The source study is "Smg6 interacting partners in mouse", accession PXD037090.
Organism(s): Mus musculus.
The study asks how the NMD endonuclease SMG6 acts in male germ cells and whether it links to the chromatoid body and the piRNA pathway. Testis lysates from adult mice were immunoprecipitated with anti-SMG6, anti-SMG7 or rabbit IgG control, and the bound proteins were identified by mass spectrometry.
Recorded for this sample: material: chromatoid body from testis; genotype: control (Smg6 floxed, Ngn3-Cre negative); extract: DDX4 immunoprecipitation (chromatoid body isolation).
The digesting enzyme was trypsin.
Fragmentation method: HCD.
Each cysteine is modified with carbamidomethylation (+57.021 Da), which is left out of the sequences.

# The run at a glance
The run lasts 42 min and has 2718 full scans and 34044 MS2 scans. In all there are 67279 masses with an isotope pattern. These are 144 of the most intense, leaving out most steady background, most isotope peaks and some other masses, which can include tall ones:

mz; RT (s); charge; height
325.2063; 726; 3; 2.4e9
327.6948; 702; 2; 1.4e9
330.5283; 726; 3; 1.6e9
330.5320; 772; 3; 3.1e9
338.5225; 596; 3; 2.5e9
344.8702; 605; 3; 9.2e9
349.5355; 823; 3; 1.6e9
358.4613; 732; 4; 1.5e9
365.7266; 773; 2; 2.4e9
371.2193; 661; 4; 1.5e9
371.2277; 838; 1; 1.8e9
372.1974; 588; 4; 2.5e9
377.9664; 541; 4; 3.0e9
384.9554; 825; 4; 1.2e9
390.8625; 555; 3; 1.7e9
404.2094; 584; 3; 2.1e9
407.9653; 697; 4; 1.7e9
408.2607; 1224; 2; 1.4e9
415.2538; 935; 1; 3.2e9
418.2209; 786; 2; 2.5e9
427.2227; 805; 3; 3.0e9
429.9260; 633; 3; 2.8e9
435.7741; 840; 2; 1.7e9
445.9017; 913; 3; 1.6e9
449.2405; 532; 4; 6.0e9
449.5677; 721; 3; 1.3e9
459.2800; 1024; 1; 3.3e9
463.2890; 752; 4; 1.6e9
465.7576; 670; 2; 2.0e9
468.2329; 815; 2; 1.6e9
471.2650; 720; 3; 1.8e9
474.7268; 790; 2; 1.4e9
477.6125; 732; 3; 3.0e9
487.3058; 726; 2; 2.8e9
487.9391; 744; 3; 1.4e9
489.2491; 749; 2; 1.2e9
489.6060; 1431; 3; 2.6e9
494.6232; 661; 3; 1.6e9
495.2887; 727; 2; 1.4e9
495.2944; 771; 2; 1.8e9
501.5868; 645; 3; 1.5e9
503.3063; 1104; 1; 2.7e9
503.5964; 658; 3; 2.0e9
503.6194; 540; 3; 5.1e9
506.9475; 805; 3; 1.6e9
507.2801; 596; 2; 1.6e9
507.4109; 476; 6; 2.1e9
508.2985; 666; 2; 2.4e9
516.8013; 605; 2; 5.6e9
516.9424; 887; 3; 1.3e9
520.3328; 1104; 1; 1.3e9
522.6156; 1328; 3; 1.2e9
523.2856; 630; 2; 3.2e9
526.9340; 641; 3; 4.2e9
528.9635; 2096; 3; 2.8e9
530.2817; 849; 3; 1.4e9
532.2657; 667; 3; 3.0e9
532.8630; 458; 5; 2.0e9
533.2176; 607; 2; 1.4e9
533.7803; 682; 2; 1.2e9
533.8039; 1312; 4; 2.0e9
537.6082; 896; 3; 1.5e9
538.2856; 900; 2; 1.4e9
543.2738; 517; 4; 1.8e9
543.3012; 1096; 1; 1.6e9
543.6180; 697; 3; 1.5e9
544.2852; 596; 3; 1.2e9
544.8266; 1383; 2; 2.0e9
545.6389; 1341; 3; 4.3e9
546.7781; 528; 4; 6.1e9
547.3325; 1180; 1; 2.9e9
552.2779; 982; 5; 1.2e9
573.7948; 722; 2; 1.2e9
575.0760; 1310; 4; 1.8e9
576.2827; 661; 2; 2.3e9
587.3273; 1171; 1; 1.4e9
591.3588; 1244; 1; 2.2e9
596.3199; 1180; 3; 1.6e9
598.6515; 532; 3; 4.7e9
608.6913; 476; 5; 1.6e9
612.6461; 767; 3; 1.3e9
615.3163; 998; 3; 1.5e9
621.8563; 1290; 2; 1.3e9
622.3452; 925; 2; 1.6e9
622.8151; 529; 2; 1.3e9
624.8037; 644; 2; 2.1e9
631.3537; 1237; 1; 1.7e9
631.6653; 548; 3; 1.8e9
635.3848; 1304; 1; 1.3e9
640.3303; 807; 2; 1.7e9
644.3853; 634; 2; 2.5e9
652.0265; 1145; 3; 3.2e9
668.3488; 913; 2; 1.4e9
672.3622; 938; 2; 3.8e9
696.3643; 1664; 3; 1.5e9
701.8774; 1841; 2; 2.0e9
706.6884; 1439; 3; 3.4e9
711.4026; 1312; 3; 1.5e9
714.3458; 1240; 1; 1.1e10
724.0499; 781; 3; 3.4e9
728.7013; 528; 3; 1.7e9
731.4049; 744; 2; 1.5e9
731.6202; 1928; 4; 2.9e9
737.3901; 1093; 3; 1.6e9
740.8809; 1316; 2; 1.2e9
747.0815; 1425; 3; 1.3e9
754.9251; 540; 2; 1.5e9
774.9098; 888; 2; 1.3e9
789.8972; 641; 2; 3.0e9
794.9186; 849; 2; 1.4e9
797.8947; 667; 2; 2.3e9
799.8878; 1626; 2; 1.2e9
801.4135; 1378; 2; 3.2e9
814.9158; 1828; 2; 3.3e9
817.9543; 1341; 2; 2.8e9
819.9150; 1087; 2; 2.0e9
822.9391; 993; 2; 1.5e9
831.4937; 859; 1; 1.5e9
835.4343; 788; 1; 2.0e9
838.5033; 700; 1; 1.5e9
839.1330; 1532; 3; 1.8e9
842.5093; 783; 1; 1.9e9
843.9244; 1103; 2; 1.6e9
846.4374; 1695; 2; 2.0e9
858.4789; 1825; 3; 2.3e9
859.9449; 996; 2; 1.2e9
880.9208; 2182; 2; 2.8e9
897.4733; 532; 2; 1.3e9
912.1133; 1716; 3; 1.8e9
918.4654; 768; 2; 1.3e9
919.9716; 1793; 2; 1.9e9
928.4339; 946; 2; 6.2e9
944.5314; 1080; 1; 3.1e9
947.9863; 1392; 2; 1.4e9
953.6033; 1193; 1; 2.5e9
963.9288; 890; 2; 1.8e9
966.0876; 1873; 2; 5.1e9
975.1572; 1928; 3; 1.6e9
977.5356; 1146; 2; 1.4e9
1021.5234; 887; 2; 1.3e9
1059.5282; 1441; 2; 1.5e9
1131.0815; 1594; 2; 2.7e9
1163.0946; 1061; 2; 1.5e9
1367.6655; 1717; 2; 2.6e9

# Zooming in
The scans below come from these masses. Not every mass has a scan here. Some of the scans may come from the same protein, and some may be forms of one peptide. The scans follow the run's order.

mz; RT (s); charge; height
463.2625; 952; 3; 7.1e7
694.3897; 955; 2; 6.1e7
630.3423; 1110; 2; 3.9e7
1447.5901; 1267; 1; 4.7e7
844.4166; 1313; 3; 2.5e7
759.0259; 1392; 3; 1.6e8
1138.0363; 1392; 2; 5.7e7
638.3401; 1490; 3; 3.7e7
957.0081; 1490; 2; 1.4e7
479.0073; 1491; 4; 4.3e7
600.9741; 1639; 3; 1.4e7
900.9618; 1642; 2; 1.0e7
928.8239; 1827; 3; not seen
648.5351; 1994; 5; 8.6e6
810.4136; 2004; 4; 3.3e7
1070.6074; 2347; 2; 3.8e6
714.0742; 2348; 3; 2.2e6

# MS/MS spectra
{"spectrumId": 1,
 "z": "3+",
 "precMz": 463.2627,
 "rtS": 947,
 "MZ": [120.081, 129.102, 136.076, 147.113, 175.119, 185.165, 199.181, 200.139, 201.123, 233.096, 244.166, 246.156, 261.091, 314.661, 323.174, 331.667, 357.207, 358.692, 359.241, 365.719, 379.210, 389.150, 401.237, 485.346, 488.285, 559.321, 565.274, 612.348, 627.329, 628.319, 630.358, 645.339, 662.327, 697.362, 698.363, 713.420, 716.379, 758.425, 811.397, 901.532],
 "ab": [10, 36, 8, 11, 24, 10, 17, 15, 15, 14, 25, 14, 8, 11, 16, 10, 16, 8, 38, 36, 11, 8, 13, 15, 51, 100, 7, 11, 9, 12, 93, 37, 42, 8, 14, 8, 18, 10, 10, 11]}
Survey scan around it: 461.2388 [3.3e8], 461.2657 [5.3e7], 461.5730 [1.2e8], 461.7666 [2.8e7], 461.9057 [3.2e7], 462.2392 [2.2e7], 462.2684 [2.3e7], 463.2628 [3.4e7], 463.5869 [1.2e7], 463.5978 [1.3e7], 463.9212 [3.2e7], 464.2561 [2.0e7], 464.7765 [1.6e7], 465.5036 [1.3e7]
Proposed sequence: KKICDIAAELAR
Match probability: 99%
Peak identities: b2^2 at 129.10, y1 at 175.12, y2 at 246.16, b5-NH3^2 at 314.66, b5^2 at 323.17, y3 at 359.24, int. ICD at 389.15, y4 at 488.29, y5 at 559.32, y6-H2O at 612.35, b5-H2O at 627.33, b5-NH3 at 628.32, y6 at 630.36, b5 at 645.34, b6 at 758.43

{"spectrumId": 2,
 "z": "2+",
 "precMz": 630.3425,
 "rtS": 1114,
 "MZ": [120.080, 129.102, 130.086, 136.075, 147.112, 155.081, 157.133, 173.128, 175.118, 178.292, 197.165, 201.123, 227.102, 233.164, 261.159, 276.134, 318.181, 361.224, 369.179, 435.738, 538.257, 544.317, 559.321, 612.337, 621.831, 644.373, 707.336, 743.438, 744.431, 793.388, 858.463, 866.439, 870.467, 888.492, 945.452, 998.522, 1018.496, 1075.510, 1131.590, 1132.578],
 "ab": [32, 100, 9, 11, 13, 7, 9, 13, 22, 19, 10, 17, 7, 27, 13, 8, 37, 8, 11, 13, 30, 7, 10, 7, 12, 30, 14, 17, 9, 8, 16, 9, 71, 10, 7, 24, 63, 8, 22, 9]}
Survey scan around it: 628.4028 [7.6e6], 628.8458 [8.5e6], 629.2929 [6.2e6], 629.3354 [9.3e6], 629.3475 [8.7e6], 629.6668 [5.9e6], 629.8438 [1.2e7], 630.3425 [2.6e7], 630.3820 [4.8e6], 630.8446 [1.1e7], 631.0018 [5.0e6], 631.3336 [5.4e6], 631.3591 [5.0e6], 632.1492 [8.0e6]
Proposed sequence: KICDIAAELAR
Match probability: 99%
Peak identities: y1 at 175.12, y5 at 559.32, y6-H2O at 612.34, parent-NH3^2 at 621.83, y7 at 743.44, y8 at 858.46, y9 at 1018.50, y10 at 1131.59

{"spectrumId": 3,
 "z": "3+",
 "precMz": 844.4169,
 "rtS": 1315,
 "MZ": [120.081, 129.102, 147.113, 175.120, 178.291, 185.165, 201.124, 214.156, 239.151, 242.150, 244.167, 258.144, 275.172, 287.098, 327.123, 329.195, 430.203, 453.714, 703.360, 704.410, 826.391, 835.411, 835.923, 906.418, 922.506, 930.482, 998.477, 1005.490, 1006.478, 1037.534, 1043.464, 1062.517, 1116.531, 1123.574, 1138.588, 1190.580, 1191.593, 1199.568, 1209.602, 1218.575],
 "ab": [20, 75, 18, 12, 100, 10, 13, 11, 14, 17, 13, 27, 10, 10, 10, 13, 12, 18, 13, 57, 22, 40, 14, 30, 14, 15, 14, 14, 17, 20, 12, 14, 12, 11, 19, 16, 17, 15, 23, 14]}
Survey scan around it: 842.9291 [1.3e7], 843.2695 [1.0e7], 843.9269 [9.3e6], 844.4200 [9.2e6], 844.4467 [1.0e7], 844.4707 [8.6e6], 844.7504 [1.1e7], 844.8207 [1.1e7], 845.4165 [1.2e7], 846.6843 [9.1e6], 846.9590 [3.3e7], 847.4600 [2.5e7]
Proposed sequence: VRYAACNAVGQMATDFAPGFQKK as its M+1 isotope
Match probability: 90%
Peak identities: b2-NH3^2 at 120.08, y1-H2O at 129.10, y1 at 147.11, b2-NH3 at 239.15, b8^2 at 453.71, y6 at 704.41, b8 at 906.42, y8 at 922.51, b9 at 1005.49, y9 at 1037.53, b10 at 1062.52, y10 at 1138.59, b11 at 1190.58, y11-H2O at 1191.59

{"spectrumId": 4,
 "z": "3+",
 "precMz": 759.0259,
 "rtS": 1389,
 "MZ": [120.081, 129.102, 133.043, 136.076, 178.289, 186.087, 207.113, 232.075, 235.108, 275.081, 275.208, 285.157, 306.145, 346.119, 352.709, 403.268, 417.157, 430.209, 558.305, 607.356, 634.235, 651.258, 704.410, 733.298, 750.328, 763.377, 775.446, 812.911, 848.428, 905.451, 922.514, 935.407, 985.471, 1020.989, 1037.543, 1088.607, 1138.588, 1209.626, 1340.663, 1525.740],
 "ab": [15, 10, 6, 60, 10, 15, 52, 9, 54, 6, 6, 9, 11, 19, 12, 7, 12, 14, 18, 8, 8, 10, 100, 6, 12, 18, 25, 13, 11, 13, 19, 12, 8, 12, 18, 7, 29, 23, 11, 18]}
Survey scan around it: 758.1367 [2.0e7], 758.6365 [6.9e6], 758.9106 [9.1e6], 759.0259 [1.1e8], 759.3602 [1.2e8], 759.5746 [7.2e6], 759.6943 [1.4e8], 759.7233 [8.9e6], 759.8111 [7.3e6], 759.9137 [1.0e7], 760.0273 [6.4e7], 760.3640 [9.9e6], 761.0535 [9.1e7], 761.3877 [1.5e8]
Proposed sequence: YAACNAVGQMATDFAPGFQKK
Match probability: 99%
Peak identities: imm(F) at 120.08, y1-H2O at 129.10, imm(C(cam)) at 133.04, imm(Y) at 136.08, int. NA at 186.09, a2 at 207.11, int. AC at 232.08, b2 at 235.11, int. CN at 275.08, y2 at 275.21, int. NAV at 285.16, b3 at 306.15, int. ACN at 346.12, y6^2 at 352.71, y3 at 403.27, int. AACN at 417.16, int. PGFQ at 430.21, int. PGFQK at 558.31, y5 at 607.36, b6-NH3 at 634.24, b6 at 651.26, y6 at 704.41, b7-NH3 at 733.30, b7 at 750.33, y14^2 at 763.38, y7 at 775.45, y15^2 at 812.91, y16^2 at 848.43, y17^2 at 905.45, y8 at 922.51, b9 at 935.41, y18^2 at 985.47, y19^2 at 1020.99, y9 at 1037.54, y10 at 1138.59, y11 at 1209.63, y12 at 1340.66, y14 at 1525.74

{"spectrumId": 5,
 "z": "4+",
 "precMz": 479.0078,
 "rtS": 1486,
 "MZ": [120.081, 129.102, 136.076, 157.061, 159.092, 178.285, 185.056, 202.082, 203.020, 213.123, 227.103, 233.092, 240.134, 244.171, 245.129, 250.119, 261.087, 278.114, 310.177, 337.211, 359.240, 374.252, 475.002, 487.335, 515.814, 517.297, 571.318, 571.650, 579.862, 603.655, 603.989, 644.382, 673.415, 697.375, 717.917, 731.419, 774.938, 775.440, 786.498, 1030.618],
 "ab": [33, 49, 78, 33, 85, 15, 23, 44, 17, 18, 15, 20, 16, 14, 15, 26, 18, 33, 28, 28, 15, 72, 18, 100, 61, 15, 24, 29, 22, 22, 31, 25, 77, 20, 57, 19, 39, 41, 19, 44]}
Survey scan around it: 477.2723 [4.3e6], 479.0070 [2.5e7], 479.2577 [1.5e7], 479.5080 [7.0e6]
Proposed sequence: SNYNFEKPFLWLARK
Match probability: 99%
Peak identities: imm(F) at 120.08, y1-H2O at 129.10, imm(Y) at 136.08, imm(W) at 159.09, b2-NH3 at 185.06, b2 at 202.08, y4^2 at 244.17, int. PF at 245.13, int. NY-CO at 250.12, int. NY at 278.11, y5^2 at 337.21, y3 at 374.25, y4 at 487.34, y8^2 at 515.81, y13^3 at 571.32, y13^3 M+1 at 571.65, y9^2 at 579.86, y10^2 at 644.38, y5 at 673.42, y11^2 at 717.92, y12^2 at 774.94, y12^2 M+1 at 775.44, y6 at 786.50, y8 at 1030.62

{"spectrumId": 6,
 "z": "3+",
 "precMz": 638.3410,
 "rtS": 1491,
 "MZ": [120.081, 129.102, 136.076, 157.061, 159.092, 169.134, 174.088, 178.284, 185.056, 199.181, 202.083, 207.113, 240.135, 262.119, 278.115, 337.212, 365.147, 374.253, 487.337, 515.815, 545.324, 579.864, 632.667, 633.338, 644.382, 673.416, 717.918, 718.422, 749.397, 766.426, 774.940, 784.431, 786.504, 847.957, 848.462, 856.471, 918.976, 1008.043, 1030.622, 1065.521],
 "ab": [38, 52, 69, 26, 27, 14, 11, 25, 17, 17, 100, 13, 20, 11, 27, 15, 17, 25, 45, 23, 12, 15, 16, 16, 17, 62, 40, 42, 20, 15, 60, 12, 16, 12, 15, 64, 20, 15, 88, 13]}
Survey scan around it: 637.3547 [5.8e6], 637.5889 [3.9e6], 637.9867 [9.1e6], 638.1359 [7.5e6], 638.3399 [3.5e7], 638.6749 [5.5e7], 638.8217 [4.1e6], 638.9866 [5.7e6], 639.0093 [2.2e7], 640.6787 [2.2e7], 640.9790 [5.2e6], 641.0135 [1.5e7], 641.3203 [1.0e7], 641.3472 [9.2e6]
The same neutral mass as scan 5, at another charge and at about the same time. The peaks in common include scan 5's y5^2, y6, y8, y8^2, y9^2, y10^2, y11^2 and y12^2.
Proposed sequence: SNYNFEKPFLWLARK
Match probability: 99%
Peak identities: imm(F) at 120.08, y1-H2O at 129.10, imm(Y) at 136.08, imm(W) at 159.09, a2 at 174.09, b2-NH3 at 185.06, b2 at 202.08, int. NF at 262.12, int. NY at 278.12, y5^2 at 337.21, b3 at 365.15, y3 at 374.25, y4 at 487.34, y8^2 at 515.82, y9^2 at 579.86, parent-NH3^3 at 632.67, y10^2 at 644.38, y5 at 673.42, y11^2 at 717.92, y11^2 M+1 at 718.42, y12-NH3^2 at 766.43, y12^2 at 774.94, y6 at 786.50, y13-NH3^2 at 847.96, y13-NH3^2 M+1 at 848.46, y13^2 at 856.47, y8 at 1030.62

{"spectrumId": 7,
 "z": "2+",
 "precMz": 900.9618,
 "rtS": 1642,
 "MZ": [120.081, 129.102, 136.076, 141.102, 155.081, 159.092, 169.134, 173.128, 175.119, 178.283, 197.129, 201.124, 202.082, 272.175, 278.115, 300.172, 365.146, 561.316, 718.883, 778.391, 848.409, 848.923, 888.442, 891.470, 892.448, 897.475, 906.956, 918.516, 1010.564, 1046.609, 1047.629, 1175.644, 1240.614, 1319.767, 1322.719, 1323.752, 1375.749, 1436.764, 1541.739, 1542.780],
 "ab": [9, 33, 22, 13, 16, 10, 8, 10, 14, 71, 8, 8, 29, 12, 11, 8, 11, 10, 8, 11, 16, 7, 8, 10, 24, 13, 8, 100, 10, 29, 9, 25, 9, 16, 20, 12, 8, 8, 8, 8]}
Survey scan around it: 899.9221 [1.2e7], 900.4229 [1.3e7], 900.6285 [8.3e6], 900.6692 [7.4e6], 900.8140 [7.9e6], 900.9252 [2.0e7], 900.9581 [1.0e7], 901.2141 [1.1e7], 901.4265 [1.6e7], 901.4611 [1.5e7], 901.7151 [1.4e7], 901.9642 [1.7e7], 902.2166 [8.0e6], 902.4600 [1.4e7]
Proposed sequence: SNYNFEKPFLWLSR
Match probability: 99%
Peak identities: imm(F) at 120.08, imm(Y) at 136.08, imm(W) at 159.09, int. LS-CO at 173.13, y1 at 175.12, int. LS at 201.12, b2 at 202.08, int. LW-CO at 272.18, int. NY at 278.12, int. LW at 300.17, b3 at 365.15, y4 at 561.32, y11^2 at 718.88, y13-NH3^2 at 848.92, parent-NH3^2 at 892.45, y7 at 918.52, y8 at 1046.61, y9 at 1175.64, b10 at 1240.61, y10 at 1322.72, y11 at 1436.76

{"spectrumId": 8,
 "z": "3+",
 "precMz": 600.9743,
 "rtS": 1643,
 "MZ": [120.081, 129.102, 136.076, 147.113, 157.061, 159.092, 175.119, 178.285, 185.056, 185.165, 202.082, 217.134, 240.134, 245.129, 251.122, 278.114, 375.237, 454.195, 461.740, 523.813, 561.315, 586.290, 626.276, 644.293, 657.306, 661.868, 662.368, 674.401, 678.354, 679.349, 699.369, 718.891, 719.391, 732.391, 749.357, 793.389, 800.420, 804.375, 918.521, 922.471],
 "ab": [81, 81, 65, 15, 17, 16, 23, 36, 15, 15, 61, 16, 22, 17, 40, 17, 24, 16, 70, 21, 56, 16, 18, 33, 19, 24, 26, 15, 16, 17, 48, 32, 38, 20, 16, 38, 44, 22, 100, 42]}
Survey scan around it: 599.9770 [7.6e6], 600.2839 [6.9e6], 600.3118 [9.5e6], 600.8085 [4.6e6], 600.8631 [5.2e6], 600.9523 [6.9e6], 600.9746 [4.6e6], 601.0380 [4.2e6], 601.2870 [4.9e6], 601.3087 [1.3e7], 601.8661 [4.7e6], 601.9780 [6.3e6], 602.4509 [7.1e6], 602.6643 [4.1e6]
The same neutral mass as scan 7, at another charge and at about the same time. Shared peaks include scan 7's b2, y1, y4, y7 and y11^2.
Proposed sequence: SNYNFEKPFLWLSR
Match probability: 99%
Peak identities: imm(F) at 120.08, imm(Y) at 136.08, imm(W) at 159.09, y1 at 175.12, b2-NH3 at 185.06, b2 at 202.08, y2-NH3 at 245.13, int. NY at 278.11, y3 at 375.24, y8^2 at 523.81, y4 at 561.32, y10^2 at 661.87, y10^2 M+1 at 662.37, y5 at 674.40, y11^2 at 718.89, y11^2 M+1 at 719.39, y12^2 at 800.42, y7 at 918.52

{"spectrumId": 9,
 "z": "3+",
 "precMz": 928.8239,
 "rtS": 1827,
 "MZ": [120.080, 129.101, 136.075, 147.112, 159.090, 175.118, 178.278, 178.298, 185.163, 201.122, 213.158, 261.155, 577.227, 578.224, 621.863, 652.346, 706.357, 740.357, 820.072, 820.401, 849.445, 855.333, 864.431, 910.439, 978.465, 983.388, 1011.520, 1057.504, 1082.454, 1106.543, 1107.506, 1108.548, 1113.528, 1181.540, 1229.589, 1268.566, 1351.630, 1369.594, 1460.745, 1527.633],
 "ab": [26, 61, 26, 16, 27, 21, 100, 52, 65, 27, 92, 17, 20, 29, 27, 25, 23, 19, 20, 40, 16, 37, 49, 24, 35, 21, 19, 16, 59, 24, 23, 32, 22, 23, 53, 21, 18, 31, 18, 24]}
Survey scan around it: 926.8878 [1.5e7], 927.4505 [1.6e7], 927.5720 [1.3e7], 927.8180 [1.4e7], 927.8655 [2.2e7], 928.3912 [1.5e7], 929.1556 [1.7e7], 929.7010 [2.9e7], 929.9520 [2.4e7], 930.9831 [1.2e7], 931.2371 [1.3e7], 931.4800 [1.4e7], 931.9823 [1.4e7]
Proposed sequence: LVLPMIKEHIMQMLQNPDWKYR as its M+1 isotope
Match probability: 90%
Peak identities: imm(Y) at 136.08, imm(W) at 159.09, y1 at 175.12, a2 at 185.16, b2 at 213.16, y4 at 652.35, y19^3 at 820.07, y19^3 M+1 at 820.40, y6 at 864.43, y7 at 978.47, y8 at 1106.54, y19^2 at 1229.59

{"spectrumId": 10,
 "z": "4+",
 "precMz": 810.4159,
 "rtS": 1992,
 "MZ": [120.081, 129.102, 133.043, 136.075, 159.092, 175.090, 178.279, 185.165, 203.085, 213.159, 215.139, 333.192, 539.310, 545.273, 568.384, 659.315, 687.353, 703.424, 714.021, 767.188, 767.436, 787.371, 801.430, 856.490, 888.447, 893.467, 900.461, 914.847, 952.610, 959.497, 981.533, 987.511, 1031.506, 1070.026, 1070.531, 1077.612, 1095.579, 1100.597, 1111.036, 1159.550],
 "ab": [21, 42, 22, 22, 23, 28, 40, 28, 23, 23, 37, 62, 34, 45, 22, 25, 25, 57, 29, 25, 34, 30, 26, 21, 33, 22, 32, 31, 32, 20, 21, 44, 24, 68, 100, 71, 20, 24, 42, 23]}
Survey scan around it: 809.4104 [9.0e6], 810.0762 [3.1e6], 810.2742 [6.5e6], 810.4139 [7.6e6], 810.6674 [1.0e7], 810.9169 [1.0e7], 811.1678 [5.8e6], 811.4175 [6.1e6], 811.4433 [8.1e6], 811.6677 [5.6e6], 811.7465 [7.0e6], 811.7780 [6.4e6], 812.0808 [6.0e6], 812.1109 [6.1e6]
Proposed sequence: MACGLGGKLVLPMIKEHIMQMLQNPDWK
Match probability: 90%
Peak identities: y1-H2O at 129.10, imm(C(cam)) at 133.04, imm(W) at 159.09, a2 at 175.09, b2 at 203.09, y2 at 333.19, y4 at 545.27, y5 at 659.32, y6 at 787.37, b9 at 888.45, y7 at 900.46, b10 at 987.51, y8 at 1031.51, y17^2 at 1070.03, y17^2 M+1 at 1070.53, b20-H2O^2 at 1095.58, b11 at 1100.60, y9 at 1159.55

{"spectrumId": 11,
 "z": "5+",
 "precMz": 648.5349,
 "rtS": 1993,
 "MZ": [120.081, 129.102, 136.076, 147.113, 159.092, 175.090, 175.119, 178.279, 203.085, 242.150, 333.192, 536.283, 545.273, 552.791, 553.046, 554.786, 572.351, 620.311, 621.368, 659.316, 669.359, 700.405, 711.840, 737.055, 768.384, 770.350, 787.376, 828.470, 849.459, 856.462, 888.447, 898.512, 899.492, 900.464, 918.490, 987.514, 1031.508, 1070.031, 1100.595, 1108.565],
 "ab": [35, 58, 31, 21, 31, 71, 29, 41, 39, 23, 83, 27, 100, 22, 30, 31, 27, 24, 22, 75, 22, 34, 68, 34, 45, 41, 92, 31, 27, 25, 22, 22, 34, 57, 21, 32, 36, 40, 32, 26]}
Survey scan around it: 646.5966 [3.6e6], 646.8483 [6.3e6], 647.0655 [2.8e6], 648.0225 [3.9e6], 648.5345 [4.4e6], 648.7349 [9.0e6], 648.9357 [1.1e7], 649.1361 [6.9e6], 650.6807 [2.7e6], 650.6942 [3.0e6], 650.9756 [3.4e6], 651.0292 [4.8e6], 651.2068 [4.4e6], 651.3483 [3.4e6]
The same neutral mass as scan 10, in a different charge state and at about the same time. The peaks in common include scan 10's b11, y2, y4, y5, y6, y7, y8 and y17^2.
Proposed sequence: MACGLGGKLVLPMIKEHIMQMLQNPDWK
Match probability: 90%
Peak identities: y1-H2O at 129.10, y1 at 147.11, imm(W) at 159.09, a2 at 175.09, b2 at 203.09, int. LQ at 242.15, y2 at 333.19, y4 at 545.27, y5 at 659.32, y6-NH3 at 770.35, y6 at 787.38, b9 at 888.45, y7 at 900.46, b17^2 at 918.49, b10 at 987.51, y8 at 1031.51, y17^2 at 1070.03, b11 at 1100.60

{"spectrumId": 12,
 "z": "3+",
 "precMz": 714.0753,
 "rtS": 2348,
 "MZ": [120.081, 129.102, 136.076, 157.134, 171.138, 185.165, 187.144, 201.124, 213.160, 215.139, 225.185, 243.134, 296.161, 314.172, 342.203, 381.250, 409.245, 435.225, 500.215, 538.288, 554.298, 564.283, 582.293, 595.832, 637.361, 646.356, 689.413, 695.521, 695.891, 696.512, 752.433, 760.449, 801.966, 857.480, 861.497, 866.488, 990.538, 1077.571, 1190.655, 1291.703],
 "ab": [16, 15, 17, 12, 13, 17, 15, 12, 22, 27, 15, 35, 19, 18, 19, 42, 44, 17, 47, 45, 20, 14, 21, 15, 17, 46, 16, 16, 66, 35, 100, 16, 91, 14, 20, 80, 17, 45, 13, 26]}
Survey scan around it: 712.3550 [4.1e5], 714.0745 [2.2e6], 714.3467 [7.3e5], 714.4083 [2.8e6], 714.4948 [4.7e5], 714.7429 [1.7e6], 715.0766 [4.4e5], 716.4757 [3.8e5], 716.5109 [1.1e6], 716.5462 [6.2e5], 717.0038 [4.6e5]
Proposed sequence: (pyro)-QLALEVIVTLSETAAAMLRK
Match probability: 99%
Peak identities: y1-H2O at 129.10, int. VI-CO at 185.17, int. TL-CO at 187.14, int. VT at 201.12, int. VI at 213.16, int. TL at 215.14, int. LE at 243.13, b3 at 296.16, int. ALE at 314.17, int. LEV at 342.20, a4 at 381.25, b4 at 409.25, b5 at 538.29, y11^2 at 595.83, b6 at 637.36, y12^2 at 646.36, y6 at 689.41, y13^2 at 695.89, y14^2 at 752.43, y7 at 760.45, y15^2 at 801.97, y16-H2O^2 at 857.48, y8 at 861.50, y16^2 at 866.49, y9 at 990.54, y10 at 1077.57, y11 at 1190.66, y12 at 1291.70

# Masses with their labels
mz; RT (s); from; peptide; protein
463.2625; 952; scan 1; KKICDIAAELAR; Ipo5
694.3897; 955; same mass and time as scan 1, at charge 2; KKICDIAAELAR; Ipo5
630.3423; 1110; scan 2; KICDIAAELAR; Ipo5
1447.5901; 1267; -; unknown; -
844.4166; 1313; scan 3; VRYAACNAVGQMATDFAPGFQKK as its M+1 isotope; Ipo5
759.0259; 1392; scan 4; YAACNAVGQMATDFAPGFQKK; Ipo5
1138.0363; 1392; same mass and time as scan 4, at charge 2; YAACNAVGQMATDFAPGFQKK; Ipo5
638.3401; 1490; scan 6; SNYNFEKPFLWLARK; Ran
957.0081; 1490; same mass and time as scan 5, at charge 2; SNYNFEKPFLWLARK; Ran
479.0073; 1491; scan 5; SNYNFEKPFLWLARK; Ran
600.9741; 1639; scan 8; SNYNFEKPFLWLSR; a variant or close relative of Ran
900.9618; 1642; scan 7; SNYNFEKPFLWLSR; a variant or close relative of Ran
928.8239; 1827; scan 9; LVLPMIKEHIMQMLQNPDWKYR as its M+1 isotope; Ipo5
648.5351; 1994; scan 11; MACGLGGKLVLPMIKEHIMQMLQNPDWK; Ipo5
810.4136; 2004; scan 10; MACGLGGKLVLPMIKEHIMQMLQNPDWK; Ipo5
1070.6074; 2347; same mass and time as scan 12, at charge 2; (pyro)-QLALEVIVTLSETAAAMLRK; Ipo5
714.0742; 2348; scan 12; (pyro)-QLALEVIVTLSETAAAMLRK; Ipo5

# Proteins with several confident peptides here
- Scans 1, 2, 3, 4, 9, 10, 11 and 12: 7 peptides of Importin-5 (Ipo5, Q8BKC5). These scans cover residues 107-118, 277-296, 346-375 and 415-437 of its 1097 residues.
- Scans 5, 6, 7 and 8: 2 peptides of GTP-binding nuclear protein Ran (Ran, P62827) or of its close relatives.